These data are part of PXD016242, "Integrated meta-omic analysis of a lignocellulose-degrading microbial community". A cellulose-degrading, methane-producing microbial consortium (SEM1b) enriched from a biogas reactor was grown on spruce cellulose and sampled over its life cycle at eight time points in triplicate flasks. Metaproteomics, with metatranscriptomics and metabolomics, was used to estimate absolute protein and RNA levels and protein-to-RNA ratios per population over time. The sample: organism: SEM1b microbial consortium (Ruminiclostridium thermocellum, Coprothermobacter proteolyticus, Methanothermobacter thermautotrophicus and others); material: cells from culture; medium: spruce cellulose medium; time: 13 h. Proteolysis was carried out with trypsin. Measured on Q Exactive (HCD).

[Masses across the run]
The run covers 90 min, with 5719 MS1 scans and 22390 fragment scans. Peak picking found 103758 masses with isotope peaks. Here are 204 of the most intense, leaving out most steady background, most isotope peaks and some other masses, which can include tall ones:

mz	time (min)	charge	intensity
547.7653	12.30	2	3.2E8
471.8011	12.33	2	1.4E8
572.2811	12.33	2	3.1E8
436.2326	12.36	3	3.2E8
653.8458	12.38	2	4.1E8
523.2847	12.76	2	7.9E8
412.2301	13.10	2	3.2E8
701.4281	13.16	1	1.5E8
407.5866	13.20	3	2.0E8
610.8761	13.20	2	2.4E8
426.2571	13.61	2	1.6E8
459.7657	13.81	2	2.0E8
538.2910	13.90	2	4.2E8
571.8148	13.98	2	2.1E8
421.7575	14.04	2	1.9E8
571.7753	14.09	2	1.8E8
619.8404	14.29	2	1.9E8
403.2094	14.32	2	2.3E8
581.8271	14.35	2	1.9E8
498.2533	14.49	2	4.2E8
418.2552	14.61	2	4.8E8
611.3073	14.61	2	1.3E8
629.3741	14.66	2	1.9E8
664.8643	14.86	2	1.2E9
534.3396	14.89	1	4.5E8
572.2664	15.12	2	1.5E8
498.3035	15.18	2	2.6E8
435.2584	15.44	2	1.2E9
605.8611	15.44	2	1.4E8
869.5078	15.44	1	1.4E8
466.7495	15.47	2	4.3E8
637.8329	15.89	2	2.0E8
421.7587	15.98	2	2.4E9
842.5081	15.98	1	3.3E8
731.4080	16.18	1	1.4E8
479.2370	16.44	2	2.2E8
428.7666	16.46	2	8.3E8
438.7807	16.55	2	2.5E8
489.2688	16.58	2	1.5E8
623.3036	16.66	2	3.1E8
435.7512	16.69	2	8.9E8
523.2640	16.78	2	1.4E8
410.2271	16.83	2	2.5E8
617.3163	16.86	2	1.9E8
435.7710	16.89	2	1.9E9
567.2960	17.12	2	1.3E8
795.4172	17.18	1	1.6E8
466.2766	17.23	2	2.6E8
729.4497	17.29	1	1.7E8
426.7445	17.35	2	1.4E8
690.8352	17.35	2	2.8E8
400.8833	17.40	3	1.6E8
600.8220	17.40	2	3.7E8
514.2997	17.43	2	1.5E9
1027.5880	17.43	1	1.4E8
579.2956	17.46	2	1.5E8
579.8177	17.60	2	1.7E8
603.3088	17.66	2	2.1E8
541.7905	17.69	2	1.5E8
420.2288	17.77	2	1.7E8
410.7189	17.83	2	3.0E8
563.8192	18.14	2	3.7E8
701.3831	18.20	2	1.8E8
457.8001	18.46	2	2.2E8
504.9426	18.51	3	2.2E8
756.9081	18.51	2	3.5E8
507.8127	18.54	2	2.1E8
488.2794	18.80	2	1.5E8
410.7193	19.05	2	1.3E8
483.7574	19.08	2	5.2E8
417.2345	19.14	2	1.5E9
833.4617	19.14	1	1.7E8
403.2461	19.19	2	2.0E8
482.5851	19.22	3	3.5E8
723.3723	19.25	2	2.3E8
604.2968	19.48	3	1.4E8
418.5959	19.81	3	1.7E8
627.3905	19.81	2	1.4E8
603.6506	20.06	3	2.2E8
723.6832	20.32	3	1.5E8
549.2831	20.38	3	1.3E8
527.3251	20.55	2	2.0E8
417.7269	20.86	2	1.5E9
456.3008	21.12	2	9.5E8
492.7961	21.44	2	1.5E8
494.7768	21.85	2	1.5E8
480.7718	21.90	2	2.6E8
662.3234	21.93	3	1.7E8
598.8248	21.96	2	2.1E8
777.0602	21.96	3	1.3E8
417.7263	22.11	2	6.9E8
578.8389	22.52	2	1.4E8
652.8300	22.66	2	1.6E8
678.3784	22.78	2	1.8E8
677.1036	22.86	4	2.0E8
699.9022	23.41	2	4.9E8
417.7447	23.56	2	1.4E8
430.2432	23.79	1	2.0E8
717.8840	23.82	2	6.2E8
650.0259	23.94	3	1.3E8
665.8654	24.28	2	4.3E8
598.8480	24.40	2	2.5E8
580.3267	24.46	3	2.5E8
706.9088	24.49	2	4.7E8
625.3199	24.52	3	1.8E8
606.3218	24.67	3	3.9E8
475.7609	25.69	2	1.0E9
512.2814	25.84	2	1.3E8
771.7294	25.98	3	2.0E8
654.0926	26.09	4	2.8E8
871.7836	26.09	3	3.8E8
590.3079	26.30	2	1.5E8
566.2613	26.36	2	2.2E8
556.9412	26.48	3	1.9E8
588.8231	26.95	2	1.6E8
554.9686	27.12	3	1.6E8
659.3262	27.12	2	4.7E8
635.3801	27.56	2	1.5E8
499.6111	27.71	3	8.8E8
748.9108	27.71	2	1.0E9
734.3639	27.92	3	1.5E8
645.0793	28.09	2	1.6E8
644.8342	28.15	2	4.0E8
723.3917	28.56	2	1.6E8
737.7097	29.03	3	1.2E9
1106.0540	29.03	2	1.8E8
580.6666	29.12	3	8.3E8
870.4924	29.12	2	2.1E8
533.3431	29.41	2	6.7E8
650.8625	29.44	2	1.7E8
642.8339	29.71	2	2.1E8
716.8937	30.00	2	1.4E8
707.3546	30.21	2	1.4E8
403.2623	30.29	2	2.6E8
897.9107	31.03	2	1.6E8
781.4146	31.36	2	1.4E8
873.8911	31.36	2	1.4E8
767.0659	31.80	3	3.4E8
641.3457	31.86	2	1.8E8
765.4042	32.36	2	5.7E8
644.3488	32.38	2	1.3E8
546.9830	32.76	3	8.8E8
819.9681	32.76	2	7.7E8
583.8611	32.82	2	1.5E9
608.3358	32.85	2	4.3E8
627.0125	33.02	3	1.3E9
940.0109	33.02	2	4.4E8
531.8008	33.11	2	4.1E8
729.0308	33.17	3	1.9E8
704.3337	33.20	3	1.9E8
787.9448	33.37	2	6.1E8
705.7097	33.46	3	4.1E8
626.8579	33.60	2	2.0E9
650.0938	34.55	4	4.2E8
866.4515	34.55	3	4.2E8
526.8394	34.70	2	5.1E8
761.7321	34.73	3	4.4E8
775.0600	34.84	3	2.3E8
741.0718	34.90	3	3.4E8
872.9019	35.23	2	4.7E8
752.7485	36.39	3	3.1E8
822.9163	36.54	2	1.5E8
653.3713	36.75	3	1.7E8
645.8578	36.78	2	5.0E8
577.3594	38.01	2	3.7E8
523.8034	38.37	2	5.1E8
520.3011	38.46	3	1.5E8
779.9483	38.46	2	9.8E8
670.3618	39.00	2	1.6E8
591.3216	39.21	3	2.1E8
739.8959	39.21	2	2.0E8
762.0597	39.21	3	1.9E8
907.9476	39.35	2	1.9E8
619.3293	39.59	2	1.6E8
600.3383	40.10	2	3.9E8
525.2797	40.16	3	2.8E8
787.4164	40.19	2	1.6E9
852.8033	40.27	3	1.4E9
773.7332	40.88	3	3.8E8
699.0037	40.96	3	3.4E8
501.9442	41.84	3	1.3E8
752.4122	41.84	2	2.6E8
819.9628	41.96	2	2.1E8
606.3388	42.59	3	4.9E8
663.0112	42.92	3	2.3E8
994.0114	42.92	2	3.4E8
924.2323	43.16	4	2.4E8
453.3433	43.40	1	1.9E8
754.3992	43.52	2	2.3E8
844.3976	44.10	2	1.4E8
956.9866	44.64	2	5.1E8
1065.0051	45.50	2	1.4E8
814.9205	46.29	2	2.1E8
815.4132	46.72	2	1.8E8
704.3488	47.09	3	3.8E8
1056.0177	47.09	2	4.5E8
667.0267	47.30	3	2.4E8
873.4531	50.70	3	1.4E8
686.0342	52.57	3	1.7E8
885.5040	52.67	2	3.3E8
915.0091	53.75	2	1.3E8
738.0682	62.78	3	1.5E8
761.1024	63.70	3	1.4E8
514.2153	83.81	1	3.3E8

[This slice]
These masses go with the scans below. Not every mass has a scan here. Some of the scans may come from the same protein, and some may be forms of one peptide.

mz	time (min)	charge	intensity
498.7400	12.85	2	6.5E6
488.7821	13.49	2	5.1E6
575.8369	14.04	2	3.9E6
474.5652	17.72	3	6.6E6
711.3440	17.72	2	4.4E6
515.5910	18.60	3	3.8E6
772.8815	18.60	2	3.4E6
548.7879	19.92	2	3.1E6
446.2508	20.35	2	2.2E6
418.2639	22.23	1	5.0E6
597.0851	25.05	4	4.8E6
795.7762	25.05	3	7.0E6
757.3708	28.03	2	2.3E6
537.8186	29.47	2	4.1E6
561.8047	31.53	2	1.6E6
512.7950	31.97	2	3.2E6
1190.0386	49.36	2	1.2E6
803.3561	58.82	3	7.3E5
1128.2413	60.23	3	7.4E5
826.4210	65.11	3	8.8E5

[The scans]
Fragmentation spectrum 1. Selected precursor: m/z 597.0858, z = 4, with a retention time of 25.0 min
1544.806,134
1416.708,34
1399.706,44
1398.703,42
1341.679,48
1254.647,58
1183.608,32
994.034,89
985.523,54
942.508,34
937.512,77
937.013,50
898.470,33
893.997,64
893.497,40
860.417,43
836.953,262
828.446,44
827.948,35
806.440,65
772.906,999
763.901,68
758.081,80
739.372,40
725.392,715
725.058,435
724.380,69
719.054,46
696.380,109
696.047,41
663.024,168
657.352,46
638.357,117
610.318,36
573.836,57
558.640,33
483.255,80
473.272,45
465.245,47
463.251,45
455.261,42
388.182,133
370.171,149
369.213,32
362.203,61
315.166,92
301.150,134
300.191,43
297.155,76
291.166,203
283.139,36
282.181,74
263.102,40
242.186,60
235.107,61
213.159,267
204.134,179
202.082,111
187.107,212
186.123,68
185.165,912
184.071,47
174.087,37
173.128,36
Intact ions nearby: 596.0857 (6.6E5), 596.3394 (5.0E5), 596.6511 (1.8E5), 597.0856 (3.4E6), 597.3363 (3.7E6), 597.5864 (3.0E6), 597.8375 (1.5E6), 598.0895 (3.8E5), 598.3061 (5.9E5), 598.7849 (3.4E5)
Peptide call: LVSVNSLKPGDELARPVFTASGK (confident)
Source protein: Metal dependent phosphohydrolase (Cthe_1293, A3DEZ6, Acetivibrio thermocellus)
Peak assignments: y_2 = 204.13, y_3 = 291.17, y_4 = 362.20, y_5 = 463.25, y_6 = 610.32, y_8 = 806.44, y_11++ = 573.84, y_12++ = 638.36, y_14++ = 724.38, y_14+++ = 483.26, y_15 = 1544.81, y_15++ = 772.91, y_16++ = 836.95, y_17++ = 893.50, y_18++ = 937.01, y_19++ = 994.03, y_19+++ = 663.02, y_20+++ = 696.05, y_21+++ = 725.06, y_22+++ = 758.08, b_2 = 213.16, b_3 = 300.19, y_2-H2O = 186.12, y_2-NH3 = 187.11, y_15-H2O++ = 763.90, y_16-H2O++ = 827.95, y_16-NH3++ = 828.45, y_19-NH3++ = 985.52, b_3-H2O = 282.18, a_2 = 185.17, internal NS-CO = 174.09, internal NS-H2O = 184.07, internal NS = 202.08, internal LK = 242.19, internal SVN-H2O = 283.14, internal NSL-H2O = 297.16, internal SVN = 301.15, internal NSL = 315.17, internal SVNS = 388.18, y_21+++ M+1 = 725.39, y_17++ M+1 = 894.00, y_18++ M+1 = 937.51

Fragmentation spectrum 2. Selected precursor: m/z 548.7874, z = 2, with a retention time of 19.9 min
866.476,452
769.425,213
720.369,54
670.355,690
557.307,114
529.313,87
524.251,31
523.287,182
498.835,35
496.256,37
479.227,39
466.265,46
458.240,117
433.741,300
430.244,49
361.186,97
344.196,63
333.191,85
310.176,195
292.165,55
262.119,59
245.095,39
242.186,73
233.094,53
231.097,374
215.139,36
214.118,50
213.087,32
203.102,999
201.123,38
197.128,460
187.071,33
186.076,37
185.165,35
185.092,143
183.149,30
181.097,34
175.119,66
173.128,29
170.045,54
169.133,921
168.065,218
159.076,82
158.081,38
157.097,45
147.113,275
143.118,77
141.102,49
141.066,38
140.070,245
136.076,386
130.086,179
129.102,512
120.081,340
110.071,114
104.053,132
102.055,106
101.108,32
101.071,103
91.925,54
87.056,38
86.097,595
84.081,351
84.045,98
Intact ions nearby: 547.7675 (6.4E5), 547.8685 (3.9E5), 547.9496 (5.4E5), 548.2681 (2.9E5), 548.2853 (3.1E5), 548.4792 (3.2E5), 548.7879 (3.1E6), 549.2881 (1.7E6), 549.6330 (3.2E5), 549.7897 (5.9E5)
Peptide call: TEPVFGGVYK (confident)
Source protein: Nicotinate phosphoribosyltransferase (Cthe_1177, A3DEN0, Acetivibrio thermocellus)
Peak assignments: y_1 = 147.11, y_2 = 310.18, y_4 = 466.27, y_5 = 523.29, y_6 = 670.36, y_7 = 769.43, y_8 = 866.48, y_8++ = 433.74, b_2 = 231.10, y_1-H2O = 129.10, y_1-NH3 = 130.09, y_2-H2O = 292.17, b_2-H2O = 213.09, a_2 = 203.10, internal GV = 157.10, internal PV-CO = 169.13, internal PV = 197.13, internal GGV = 214.12, internal FGG = 262.12, internal PVF = 344.20, internal VFGG = 361.19, internal PVFGG = 458.24, internal PVFGGV = 557.31, imm(E-H2O) = 84.05, imm(K-NH3) = 84.08, imm(K) = 101.11, imm(E) = 102.06, imm(F) = 120.08, imm(Y) = 136.08

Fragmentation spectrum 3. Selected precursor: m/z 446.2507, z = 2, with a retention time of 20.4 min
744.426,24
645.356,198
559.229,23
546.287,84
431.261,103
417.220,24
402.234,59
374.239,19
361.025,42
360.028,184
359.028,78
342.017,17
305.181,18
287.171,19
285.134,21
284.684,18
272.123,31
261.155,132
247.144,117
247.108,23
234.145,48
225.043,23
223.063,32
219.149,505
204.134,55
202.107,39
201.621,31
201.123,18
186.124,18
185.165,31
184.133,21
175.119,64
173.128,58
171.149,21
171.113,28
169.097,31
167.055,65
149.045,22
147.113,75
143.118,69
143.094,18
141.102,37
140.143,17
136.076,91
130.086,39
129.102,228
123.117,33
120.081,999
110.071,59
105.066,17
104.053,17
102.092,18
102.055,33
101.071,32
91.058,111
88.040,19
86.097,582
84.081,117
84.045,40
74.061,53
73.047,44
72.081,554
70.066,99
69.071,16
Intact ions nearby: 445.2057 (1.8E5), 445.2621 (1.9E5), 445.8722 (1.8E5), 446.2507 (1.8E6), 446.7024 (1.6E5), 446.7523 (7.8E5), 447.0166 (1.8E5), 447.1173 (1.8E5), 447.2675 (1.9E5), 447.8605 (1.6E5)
Peptide call: FVVDGLGGK (confident)
Source protein: Formate--tetrahydrofolate ligase (fhs1, K7SWE7, Tepidanaerobacter acetatoxydans)
Peak assignments: y_1 = 147.11, y_2 = 204.13, y_3 = 261.16, y_4 = 374.24, y_5 = 431.26, y_6 = 546.29, y_7 = 645.36, y_8 = 744.43, b_2 = 247.14, y_1-H2O = 129.10, y_1-NH3 = 130.09, y_2-H2O = 186.12, a_2 = 219.15, internal GL-CO = 143.12, internal GL = 171.11, internal VDG = 272.12, imm(V) = 72.08, imm(K-NH3) = 84.08, imm(L/I) = 86.10, imm(D) = 88.04, imm(F) = 120.08

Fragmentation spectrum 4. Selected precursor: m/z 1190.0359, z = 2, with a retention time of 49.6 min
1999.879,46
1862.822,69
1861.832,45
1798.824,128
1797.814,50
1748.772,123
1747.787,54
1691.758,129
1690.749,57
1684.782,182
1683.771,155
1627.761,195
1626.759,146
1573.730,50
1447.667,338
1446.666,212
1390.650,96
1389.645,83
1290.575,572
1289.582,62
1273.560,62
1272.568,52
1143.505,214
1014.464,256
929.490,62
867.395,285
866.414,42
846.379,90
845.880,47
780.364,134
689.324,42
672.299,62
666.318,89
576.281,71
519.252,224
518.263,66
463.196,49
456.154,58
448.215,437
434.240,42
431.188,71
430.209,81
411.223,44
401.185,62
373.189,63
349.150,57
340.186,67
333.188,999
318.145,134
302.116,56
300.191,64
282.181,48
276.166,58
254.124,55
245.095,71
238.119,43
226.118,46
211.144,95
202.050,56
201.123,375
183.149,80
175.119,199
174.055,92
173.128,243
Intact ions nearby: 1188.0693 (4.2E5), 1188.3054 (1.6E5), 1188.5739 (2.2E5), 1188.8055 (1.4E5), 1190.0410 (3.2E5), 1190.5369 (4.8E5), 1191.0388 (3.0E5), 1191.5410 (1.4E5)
Peptide call: no confident match

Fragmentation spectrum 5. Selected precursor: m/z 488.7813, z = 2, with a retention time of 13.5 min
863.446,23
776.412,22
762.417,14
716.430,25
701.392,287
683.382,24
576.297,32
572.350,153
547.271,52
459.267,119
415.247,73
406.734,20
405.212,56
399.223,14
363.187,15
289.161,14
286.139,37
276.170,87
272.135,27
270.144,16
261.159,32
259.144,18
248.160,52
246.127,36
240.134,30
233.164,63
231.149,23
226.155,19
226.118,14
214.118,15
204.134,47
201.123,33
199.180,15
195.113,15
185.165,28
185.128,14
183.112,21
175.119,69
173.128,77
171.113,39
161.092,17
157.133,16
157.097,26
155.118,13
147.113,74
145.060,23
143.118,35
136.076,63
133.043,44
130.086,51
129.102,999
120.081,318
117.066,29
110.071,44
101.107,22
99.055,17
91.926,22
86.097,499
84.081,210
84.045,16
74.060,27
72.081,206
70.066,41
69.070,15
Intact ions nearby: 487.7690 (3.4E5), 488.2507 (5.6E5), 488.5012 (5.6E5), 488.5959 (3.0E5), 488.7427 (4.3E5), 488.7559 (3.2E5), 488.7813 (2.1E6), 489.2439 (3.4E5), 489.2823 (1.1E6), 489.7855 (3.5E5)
Peptide call: FKELGINR (confident)
Source protein: Metal dependent phosphohydrolase (Cthe_1293, A3DEZ6, Acetivibrio thermocellus)
Peak assignments: y_1 = 175.12, y_2 = 289.16, y_4 = 459.27, y_5 = 572.35, y_6 = 701.39, y_7++ = 415.25, b_2 = 276.17, b_3 = 405.21, y_2-NH3 = 272.14, y_6-H2O = 683.38, y_7-NH3++ = 406.73, b_2-NH3 = 259.14, imm(E-H2O) = 84.05, imm(K-NH3) = 84.08, imm(L/I) = 86.10, imm(K) = 101.11, imm(F) = 120.08

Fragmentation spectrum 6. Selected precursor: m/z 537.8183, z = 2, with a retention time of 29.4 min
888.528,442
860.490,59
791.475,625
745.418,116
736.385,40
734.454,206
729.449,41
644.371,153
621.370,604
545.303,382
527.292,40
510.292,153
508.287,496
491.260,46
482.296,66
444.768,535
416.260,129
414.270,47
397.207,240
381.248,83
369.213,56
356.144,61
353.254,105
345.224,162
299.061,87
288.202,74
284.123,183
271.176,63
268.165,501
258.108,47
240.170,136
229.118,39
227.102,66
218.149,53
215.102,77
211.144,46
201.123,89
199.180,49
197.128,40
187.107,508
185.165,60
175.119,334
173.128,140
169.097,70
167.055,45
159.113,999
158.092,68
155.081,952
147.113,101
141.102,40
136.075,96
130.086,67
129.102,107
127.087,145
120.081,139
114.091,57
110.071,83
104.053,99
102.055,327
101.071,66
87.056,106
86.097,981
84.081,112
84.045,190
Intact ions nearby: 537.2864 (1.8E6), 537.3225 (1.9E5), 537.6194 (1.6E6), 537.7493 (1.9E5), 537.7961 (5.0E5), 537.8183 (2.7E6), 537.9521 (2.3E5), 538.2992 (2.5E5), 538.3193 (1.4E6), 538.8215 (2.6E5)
Peptide call: SVPGIIYGLR (confident)
Source protein: Pyruvate carboxyltransferase (Cthe_3157, A3DK73, Acetivibrio thermocellus)
Peak assignments: y_1 = 175.12, y_2 = 288.20, y_3 = 345.22, y_4 = 508.29, y_5 = 621.37, y_6 = 734.45, y_7 = 791.48, y_8 = 888.53, y_8++ = 444.77, b_2 = 187.11, y_1-NH3 = 158.09, y_2-NH3 = 271.18, y_4-NH3 = 491.26, b_2-H2O = 169.10, a_2 = 159.11, internal PG-CO = 127.09, internal PG = 155.08, internal VP = 197.13, internal PGI = 268.17, internal PGII = 381.25, imm(L/I) = 86.10, imm(Y) = 136.08

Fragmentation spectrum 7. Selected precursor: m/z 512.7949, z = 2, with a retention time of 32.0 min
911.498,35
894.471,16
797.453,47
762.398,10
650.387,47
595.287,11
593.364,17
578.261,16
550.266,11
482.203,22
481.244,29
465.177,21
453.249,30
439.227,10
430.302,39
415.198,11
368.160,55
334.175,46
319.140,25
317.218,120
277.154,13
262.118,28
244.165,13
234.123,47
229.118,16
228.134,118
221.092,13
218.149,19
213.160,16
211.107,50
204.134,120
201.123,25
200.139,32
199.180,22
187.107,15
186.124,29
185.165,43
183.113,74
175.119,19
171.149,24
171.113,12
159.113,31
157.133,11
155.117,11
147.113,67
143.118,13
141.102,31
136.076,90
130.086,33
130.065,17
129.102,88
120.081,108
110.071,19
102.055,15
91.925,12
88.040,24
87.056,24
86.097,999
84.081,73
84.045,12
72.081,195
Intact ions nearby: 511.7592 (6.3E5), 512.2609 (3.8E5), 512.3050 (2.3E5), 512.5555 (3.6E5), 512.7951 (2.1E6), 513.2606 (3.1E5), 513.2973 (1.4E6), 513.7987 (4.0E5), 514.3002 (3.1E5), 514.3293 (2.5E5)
Peptide call: INFGYIIGK (confident)
Source protein: YvlB/LiaX N-terminal domain-containing protein (Cthe_2130, A3DHA6, Acetivibrio thermocellus)
Peak assignments: y_1 = 147.11, y_2 = 204.13, y_3 = 317.22, y_4 = 430.30, y_5 = 593.36, y_6 = 650.39, y_7 = 797.45, y_8 = 911.50, b_2 = 228.13, b_5 = 595.29, y_1-H2O = 129.10, y_1-NH3 = 130.09, y_2-H2O = 186.12, y_2-NH3 = 187.11, y_8-NH3 = 894.47, b_2-NH3 = 211.11, b_4-NH3 = 415.20, b_5-NH3 = 578.26, a_2 = 200.14, internal IG-CO = 143.12, internal IG = 171.11, internal GY = 221.09, internal NF-CO = 234.12, internal NF = 262.12, internal YI = 277.15, internal NFG = 319.14, internal GYI = 334.18, internal FGY = 368.16, internal FGYI = 481.24, internal NFGY = 482.20, imm(K-NH3) = 84.08, imm(L/I) = 86.10, imm(N) = 87.06, imm(F) = 120.08, imm(Y) = 136.08

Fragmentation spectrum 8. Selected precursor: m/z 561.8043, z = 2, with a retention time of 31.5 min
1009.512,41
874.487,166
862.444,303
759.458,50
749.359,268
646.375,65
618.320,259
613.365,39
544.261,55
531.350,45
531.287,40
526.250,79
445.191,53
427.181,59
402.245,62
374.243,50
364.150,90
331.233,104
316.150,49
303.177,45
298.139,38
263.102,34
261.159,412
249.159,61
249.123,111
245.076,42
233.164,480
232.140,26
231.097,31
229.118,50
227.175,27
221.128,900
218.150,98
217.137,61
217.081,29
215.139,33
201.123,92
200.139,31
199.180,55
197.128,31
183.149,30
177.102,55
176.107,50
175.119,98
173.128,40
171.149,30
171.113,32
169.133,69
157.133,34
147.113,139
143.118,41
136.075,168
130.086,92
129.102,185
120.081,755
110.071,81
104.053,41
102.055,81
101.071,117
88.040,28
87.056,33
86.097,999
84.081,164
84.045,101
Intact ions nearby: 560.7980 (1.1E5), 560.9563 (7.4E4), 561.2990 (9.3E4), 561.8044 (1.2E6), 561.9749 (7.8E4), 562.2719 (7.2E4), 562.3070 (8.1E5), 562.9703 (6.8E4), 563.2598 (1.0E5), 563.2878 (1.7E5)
Peptide call: LFLMSEVAGR (confident)
Source protein: Citramalate synthase (Cthe_2519, A3DIE2, Acetivibrio thermocellus)
Peak assignments: y_1 = 175.12, y_2 = 232.14, y_3 = 303.18, y_4 = 402.25, y_5 = 531.29, y_6 = 618.32, y_7 = 749.36, y_8 = 862.44, y_9 = 1009.51, b_2 = 261.16, b_3 = 374.24, a_2 = 233.16, internal VA-CO = 143.12, internal VA = 171.11, internal EV-CO = 201.12, internal SE = 217.08, internal EV = 229.12, internal SEV-H2O = 298.14, internal SEV = 316.15, imm(E-H2O) = 84.05, imm(L/I) = 86.10, imm(E) = 102.06, imm(M) = 104.05, imm(F) = 120.08

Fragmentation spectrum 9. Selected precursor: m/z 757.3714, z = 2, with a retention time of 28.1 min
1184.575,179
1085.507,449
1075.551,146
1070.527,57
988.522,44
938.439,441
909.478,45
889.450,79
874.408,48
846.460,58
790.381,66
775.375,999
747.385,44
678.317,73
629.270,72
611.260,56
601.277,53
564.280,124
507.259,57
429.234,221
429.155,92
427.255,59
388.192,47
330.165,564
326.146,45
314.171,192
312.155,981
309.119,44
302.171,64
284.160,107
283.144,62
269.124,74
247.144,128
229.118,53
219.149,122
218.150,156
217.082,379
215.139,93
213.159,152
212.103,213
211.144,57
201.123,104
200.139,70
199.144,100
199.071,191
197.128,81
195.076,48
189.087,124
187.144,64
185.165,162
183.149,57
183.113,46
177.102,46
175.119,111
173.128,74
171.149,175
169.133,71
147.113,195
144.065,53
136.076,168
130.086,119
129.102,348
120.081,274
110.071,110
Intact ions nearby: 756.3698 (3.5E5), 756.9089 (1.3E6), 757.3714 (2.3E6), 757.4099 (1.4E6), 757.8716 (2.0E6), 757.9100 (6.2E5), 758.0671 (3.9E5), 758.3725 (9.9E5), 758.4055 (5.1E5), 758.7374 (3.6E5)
Peptide call: DTIVFYPNGC(+57.02)TVK (confident)
Source protein: Metal dependent phosphohydrolase (Cthe_1293, A3DEZ6, Acetivibrio thermocellus)
Peak assignments: y_1 = 147.11, y_4 = 507.26, y_5 = 564.28, y_6 = 678.32, y_7 = 775.38, y_7++ = 388.19, y_8 = 938.44, y_9 = 1085.51, y_10 = 1184.58, b_2 = 217.08, b_3 = 330.17, b_4 = 429.23, y_1-H2O = 129.10, y_1-NH3 = 130.09, b_2-H2O = 199.07, b_3-H2O = 312.16, a_2 = 189.09, a_3 = 302.17, internal TV-CO = 173.13, internal TV-H2O = 183.11, internal IV-CO = 185.17, internal TI-CO = 187.14, internal TI-H2O = 197.13, internal TV = 201.12, internal PN = 212.10, internal IV = 213.16, internal TI = 215.14, internal VF-CO = 219.15, internal VF = 247.14, internal PNG = 269.12, internal PNGC(+57.02) = 429.16, internal PNGC(+57.02)TV = 629.27, imm(F) = 120.08, imm(Y) = 136.08

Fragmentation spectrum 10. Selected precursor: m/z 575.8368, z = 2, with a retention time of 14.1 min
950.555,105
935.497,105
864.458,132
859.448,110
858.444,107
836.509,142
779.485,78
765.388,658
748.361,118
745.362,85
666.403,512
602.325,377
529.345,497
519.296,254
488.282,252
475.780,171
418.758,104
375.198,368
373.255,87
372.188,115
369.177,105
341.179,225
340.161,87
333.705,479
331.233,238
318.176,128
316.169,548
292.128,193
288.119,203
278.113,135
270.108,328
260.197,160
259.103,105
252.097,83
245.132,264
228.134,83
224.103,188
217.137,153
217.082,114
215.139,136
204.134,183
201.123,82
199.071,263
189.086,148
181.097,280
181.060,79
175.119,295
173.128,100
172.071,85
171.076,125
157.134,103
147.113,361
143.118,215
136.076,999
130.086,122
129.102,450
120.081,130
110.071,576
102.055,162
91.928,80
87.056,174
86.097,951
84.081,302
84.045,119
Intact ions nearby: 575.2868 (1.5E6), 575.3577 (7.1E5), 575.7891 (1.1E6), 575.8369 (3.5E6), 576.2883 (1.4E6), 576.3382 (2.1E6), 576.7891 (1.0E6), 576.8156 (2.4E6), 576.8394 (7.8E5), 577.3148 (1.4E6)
Peptide call: LSNGLHGVVVR (confident)
Source protein: Metal dependent phosphohydrolase (Cthe_1293, A3DEZ6, Acetivibrio thermocellus)
Peak assignments: y_1 = 175.12, y_3 = 373.26, y_5 = 529.35, y_6 = 666.40, y_6++ = 333.71, y_7 = 779.49, y_8 = 836.51, y_8++ = 418.76, y_9 = 950.56, y_9++ = 475.78, y_10++ = 519.30, b_2 = 201.12, b_4 = 372.19, a_2 = 173.13, internal SNG = 259.10, imm(L/I) = 86.10, imm(N) = 87.06, imm(H) = 110.07
Further peaks fit a co-eluting peptide: ESAVYNLGNGK/2 at m/z 576.29, with y_1 = 147.11, y_2 = 204.13, b_2 = 217.08, b_3 = 288.12, y_3 = 318.18, y_4 = 375.20, y_5 = 488.28, y_6 = 602.33, y_7 = 765.39, y_8 = 864.46, y_9 = 935.50

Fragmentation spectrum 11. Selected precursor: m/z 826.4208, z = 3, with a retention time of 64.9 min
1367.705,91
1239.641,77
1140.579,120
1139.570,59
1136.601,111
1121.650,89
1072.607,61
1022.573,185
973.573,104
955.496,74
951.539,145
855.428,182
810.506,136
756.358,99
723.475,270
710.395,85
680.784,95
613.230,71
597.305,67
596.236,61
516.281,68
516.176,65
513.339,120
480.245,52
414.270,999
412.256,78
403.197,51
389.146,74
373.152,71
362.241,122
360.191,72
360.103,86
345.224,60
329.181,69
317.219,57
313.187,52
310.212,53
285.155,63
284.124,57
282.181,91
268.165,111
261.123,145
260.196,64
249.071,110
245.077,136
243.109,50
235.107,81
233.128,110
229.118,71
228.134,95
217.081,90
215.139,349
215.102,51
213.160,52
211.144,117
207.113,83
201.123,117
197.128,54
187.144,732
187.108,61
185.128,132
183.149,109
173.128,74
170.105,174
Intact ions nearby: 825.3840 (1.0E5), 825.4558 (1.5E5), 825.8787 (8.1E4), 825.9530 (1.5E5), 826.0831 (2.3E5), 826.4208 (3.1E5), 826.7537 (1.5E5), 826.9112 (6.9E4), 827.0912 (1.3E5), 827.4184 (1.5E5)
Peptide call: LSYTFN(+0.98)QLC(+57.02)DLVAGALIHDLGR (leaning) / LSYTFNQ(+0.98)LC(+57.02)DLVAGALIHDLGR (doubtful)
Source protein: Metal dependent phosphohydrolase (Cthe_1293, A3DEZ6, Acetivibrio thermocellus)
Peak assignments (best match): y_3 = 345.22, y_5 = 597.31, y_6 = 710.40, y_9 = 951.54, y_10 = 1022.57, y_11 = 1121.65, b_2 = 201.12, a_2 = 173.13

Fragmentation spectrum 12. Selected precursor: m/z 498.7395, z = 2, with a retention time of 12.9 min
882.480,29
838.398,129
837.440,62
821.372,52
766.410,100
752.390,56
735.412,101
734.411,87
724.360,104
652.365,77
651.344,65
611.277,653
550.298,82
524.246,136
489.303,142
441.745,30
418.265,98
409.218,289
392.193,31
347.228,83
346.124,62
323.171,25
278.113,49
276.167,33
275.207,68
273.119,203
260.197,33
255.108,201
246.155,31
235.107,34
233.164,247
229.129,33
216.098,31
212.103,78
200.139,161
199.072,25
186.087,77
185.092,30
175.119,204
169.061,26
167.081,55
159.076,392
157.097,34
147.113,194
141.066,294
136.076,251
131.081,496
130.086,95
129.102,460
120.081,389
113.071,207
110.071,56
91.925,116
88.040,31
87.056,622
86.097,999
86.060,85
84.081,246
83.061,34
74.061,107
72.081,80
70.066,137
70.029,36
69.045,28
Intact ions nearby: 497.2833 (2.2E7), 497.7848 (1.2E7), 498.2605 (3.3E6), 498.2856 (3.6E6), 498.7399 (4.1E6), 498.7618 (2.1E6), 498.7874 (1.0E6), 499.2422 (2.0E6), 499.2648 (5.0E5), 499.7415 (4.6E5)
Peptide call: GTNISDYAR (confident)
Source protein: Metal dependent phosphohydrolase (Cthe_1293, A3DEZ6, Acetivibrio thermocellus)
Peak assignments: y_1 = 175.12, y_2 = 246.16, y_3 = 409.22, y_4 = 524.25, y_5 = 611.28, y_6 = 724.36, y_7 = 838.40, b_2 = 159.08, b_3 = 273.12, y_2-NH3 = 229.13, y_3-NH3 = 392.19, y_7-NH3 = 821.37, b_2-H2O = 141.07, b_3-H2O = 255.11, a_2 = 131.08, internal TN = 216.10, internal YA = 235.11, imm(T) = 74.06, imm(L/I) = 86.10, imm(N) = 87.06, imm(D) = 88.04, imm(Y) = 136.08
Further peaks fit a co-eluting peptide: ASANYAASLK/2 at m/z 498.26, with y_1 = 147.11, y_2 = 260.20, y_3 = 347.23, y_4 = 418.27, y_5 = 489.30, y_6 = 652.37, y_7 = 766.41, y_8 = 837.44

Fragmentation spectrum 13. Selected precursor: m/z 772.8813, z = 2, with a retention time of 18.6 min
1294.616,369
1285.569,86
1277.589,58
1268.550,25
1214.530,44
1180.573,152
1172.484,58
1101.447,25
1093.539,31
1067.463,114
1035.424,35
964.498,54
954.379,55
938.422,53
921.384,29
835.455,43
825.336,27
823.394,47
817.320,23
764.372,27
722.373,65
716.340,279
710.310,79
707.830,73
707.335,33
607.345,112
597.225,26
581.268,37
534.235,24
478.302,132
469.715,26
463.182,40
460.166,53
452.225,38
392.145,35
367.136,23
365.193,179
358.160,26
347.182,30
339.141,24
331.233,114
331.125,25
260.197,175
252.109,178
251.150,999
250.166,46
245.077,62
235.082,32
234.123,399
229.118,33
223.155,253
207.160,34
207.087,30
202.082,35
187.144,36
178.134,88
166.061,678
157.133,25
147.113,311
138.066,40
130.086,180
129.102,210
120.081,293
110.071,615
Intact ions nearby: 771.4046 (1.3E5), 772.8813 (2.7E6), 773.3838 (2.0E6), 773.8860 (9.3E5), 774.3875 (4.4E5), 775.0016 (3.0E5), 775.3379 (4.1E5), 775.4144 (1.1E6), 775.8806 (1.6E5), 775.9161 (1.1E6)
Peptide call: IHNSEEIDEFAIK (confident)
Source protein: Metal dependent phosphohydrolase (Cthe_1293, A3DEZ6, Acetivibrio thermocellus)
Peak assignments: y_1 = 147.11, y_2 = 260.20, y_3 = 331.23, y_4 = 478.30, y_5 = 607.35, y_6 = 722.37, y_7 = 835.46, y_8 = 964.50, y_9 = 1093.54, y_10 = 1180.57, y_11 = 1294.62, y_12++ = 716.34, b_2 = 251.15, b_3 = 365.19, b_4 = 452.23, b_5 = 581.27, b_6 = 710.31, b_7 = 823.39, b_8 = 938.42, b_8++ = 469.72, b_9 = 1067.46, b_9++ = 534.24, b_10 = 1214.53, b_11 = 1285.57, y_1-H2O = 129.10, y_1-NH3 = 130.09, y_11-NH3 = 1277.59, y_12-H2O++ = 707.34, y_12-NH3++ = 707.83, b_3-H2O = 347.18, b_11-NH3 = 1268.55, a_2 = 223.16, p-NH3++ = 764.37, internal NS = 202.08, internal ID = 229.12, internal DE = 245.08, internal HN = 252.11, internal NSE = 331.13, internal HNS = 339.14, internal EID = 358.16, internal DEF = 392.15, internal NSEE = 460.17, internal DEFA = 463.18, imm(H) = 110.07, imm(F) = 120.08

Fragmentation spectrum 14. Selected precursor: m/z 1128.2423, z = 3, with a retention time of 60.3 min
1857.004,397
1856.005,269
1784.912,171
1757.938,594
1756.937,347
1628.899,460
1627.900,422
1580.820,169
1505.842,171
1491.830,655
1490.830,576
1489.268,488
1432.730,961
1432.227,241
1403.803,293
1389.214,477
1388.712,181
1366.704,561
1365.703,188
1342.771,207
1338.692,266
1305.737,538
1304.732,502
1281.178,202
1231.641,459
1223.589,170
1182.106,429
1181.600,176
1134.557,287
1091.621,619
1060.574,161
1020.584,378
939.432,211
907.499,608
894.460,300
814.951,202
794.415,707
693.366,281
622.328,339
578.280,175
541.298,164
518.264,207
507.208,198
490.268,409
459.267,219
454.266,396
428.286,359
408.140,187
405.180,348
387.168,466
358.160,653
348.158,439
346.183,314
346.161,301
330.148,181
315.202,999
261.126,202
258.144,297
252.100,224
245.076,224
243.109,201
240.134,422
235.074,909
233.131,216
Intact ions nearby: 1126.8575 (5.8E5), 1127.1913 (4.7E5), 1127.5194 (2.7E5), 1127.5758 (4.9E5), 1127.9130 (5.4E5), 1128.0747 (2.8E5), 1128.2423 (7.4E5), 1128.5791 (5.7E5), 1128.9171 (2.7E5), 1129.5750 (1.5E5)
Peptide call: GISM(+15.99)LSTDVVDEYVVEHSVNVAIITAYIGNR at M+2 (confident)
Source protein: Metal dependent phosphohydrolase (Cthe_1293, A3DEZ6, Acetivibrio thermocellus)
Peak assignments: y_3 = 346.18, y_4 = 459.27, y_5 = 622.33, y_6 = 693.37, y_7 = 794.42, y_8 = 907.50, y_9 = 1020.58, y_10 = 1091.62, y_12 = 1304.73, y_13 = 1403.80, y_14 = 1490.83, y_15 = 1627.90, y_16 = 1756.94, y_17 = 1856.01, y_21++ = 1181.60, y_25++ = 1388.71, y_26++ = 1432.23, b_3 = 258.14, b_4 = 405.18, b_5 = 518.26, b_3-H2O = 240.13, b_4-H2O = 387.17, b_5-CH4SO = 454.27, b_6-CH4SO = 541.30, a_5 = 490.27, internal ISM(+15.99)-H2O = 330.15, internal ISM(+15.99) = 348.16, internal DEY = 408.14, internal VDEY = 507.21, y_21++ M+1 = 1182.11, y_12 M+1 = 1305.74, y_25++ M+1 = 1389.21, y_26++ M+1 = 1432.73, y_14 M+1 = 1491.83, y_15 M+1 = 1628.90, y_16 M+1 = 1757.94, y_17 M+1 = 1857.00

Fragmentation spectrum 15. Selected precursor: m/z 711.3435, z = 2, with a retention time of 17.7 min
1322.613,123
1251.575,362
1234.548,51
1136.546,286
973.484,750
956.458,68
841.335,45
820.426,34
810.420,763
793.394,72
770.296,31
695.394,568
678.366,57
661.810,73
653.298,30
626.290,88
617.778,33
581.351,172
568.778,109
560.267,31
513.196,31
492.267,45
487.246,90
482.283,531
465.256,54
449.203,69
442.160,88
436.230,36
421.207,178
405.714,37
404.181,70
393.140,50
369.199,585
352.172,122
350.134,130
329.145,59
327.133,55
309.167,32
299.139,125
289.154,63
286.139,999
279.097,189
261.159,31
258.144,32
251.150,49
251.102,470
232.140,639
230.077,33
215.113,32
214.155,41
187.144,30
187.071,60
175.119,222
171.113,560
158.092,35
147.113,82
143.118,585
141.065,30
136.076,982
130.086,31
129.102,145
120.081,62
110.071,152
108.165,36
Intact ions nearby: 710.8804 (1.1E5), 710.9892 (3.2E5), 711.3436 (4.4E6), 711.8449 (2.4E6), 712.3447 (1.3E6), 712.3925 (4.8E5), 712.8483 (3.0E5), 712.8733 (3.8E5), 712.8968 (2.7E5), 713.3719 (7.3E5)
Peptide call: VADYYDNVLHGR (confident)
Source protein: Metal dependent phosphohydrolase (Cthe_1293, A3DEZ6, Acetivibrio thermocellus)
Peak assignments: y_1 = 175.12, y_2 = 232.14, y_3 = 369.20, y_4 = 482.28, y_5 = 581.35, y_6 = 695.39, y_7 = 810.42, y_7++ = 405.71, y_8 = 973.48, y_8++ = 487.25, y_9 = 1136.55, y_9++ = 568.78, y_10 = 1251.58, y_10++ = 626.29, y_11 = 1322.61, y_11++ = 661.81, b_2 = 171.11, b_3 = 286.14, b_4 = 449.20, b_7 = 841.34, y_1-NH3 = 158.09, y_2-NH3 = 215.11, y_3-NH3 = 352.17, y_4-NH3 = 465.26, y_6-NH3 = 678.37, y_7-NH3 = 793.39, y_8-NH3 = 956.46, y_9-NH3++ = 560.27, y_10-NH3 = 1234.55, y_10-NH3++ = 617.78, y_11-NH3++ = 653.30, a_2 = 143.12, a_3 = 258.14, a_4 = 421.21, internal AD = 187.07, internal DN = 230.08, internal DY-CO = 251.10, internal LH = 251.15, internal DY = 279.10, internal YY-CO = 299.14, internal YY = 327.13, internal DNV = 329.15, internal ADY = 350.13, internal YDN = 393.14, internal DYY = 442.16, internal ADYY = 513.20, imm(H) = 110.07, imm(Y) = 136.08

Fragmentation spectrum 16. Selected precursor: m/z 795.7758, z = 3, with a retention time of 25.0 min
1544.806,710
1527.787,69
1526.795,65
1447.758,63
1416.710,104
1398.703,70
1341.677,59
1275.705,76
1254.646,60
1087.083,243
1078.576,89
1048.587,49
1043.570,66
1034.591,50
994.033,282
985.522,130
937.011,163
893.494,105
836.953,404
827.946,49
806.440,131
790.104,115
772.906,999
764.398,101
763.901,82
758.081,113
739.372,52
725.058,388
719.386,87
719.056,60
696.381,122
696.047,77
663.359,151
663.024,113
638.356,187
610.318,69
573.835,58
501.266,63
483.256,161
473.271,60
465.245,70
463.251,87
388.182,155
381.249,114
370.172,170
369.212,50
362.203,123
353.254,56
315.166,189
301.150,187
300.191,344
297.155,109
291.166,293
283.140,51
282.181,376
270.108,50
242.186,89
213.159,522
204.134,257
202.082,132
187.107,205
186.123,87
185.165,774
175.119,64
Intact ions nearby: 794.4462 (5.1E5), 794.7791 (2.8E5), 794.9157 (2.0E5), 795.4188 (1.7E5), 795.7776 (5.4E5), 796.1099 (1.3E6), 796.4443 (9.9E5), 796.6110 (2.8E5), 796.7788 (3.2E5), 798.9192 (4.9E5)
The same neutral mass as scan 1, in a different charge state and at about the same time. Shared peaks include that scan's y_15++, y_16++, y_17++, y_18++, y_19++, y_20+++, y_21+++ and y_22+++.
Peptide call: LVSVNSLKPGDELARPVFTASGK (confident)
Source protein: Metal dependent phosphohydrolase (Cthe_1293, A3DEZ6, Acetivibrio thermocellus)
Peak assignments: y_2 = 204.13, y_3 = 291.17, y_4 = 362.20, y_5 = 463.25, y_6 = 610.32, y_8 = 806.44, y_11++ = 573.84, y_12 = 1275.71, y_12++ = 638.36, y_14 = 1447.76, y_15 = 1544.81, y_15++ = 772.91, y_16++ = 836.95, y_17++ = 893.49, y_18++ = 937.01, y_19++ = 994.03, y_20++ = 1043.57, y_20+++ = 696.05, y_21++ = 1087.08, y_21+++ = 725.06, y_22+++ = 758.08, b_2 = 213.16, b_3 = 300.19, y_2-H2O = 186.12, y_2-NH3 = 187.11, y_15-H2O = 1526.80, y_15-NH3 = 1527.79, y_15-H2O++ = 763.90, y_15-NH3++ = 764.40, y_16-H2O++ = 827.95, y_19-NH3++ = 985.52, y_21-NH3++ = 1078.58, b_3-H2O = 282.18, b_4-H2O = 381.25, a_2 = 185.17, p-NH3+++ = 790.10, internal NS = 202.08, internal LK = 242.19, internal PGD = 270.11, internal SVN-H2O = 283.14, internal NSL-H2O = 297.16, internal SVN = 301.15, internal NSL = 315.17, internal SVNS = 388.18, y_20+++ M+1 = 696.38

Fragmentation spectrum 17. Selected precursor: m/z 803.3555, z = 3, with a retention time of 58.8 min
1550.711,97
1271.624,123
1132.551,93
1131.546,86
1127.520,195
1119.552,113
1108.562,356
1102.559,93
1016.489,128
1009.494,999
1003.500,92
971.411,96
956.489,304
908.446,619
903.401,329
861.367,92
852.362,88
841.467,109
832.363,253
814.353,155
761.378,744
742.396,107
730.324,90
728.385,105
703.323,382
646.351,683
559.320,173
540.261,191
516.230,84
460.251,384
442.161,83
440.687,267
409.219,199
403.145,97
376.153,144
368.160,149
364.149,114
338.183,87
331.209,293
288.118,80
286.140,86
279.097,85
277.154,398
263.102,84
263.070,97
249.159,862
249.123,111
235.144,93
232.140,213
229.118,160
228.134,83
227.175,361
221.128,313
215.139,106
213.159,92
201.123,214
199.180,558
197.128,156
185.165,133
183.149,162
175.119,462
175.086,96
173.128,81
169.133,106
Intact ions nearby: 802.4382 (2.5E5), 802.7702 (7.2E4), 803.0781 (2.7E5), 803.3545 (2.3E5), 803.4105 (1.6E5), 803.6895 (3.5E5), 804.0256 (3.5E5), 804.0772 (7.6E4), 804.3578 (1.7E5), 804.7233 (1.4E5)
Peptide call: no confident match

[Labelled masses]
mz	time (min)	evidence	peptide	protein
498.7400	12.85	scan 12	GTNISDYAR	Metal dependent phosphohydrolase (A3DEZ6)
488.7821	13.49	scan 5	FKELGINR	Metal dependent phosphohydrolase (A3DEZ6)
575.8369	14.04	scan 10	LSNGLHGVVVR	Metal dependent phosphohydrolase (A3DEZ6)
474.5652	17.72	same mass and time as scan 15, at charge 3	VADYYDNVLHGR	Metal dependent phosphohydrolase (A3DEZ6)
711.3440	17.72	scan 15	VADYYDNVLHGR	Metal dependent phosphohydrolase (A3DEZ6)
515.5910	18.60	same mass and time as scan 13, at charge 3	IHNSEEIDEFAIK	Metal dependent phosphohydrolase (A3DEZ6)
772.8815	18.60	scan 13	IHNSEEIDEFAIK	Metal dependent phosphohydrolase (A3DEZ6)
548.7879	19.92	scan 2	TEPVFGGVYK	Nicotinate phosphoribosyltransferase (A3DEN0)
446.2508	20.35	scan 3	FVVDGLGGK	fhs1
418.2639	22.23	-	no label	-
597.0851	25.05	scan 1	LVSVNSLKPGDELARPVFTASGK	Metal dependent phosphohydrolase (A3DEZ6)
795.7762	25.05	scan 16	LVSVNSLKPGDELARPVFTASGK	Metal dependent phosphohydrolase (A3DEZ6)
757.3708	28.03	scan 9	DTIVFYPNGC(+57.02)TVK	Metal dependent phosphohydrolase (A3DEZ6)
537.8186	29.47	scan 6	SVPGIIYGLR	Pyruvate carboxyltransferase (A3DK73)
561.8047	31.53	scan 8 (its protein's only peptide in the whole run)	LFLMSEVAGR	Citramalate synthase (A3DIE2) (rests on one peptide)
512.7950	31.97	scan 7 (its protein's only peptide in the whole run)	INFGYIIGK	YvlB/LiaX N-terminal domain-containing protein (A3DHA6) (rests on one peptide)
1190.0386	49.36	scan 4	no label	-
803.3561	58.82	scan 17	no label	-
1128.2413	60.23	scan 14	GISM(+15.99)LSTDVVDEYVVEHSVNVAIITAYIGNR at M+2	Metal dependent phosphohydrolase (A3DEZ6)
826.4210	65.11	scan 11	LSYTFN(+0.98)QLC(+57.02)DLVAGALIHDLGR (uncertain)	Metal dependent phosphohydrolase (A3DEZ6)

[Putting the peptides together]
- Scans 1, 5, 9, 10, 11, 12, 13, 14, 15 and 16: 9 peptides of Metal dependent phosphohydrolase (Cthe_1293, A3DEZ6, Acetivibrio thermocellus). These scans cover residues 3-25, 42-49, 85-97, 114-166, 216-224, 228-239 and 273-296 of its 335 residues.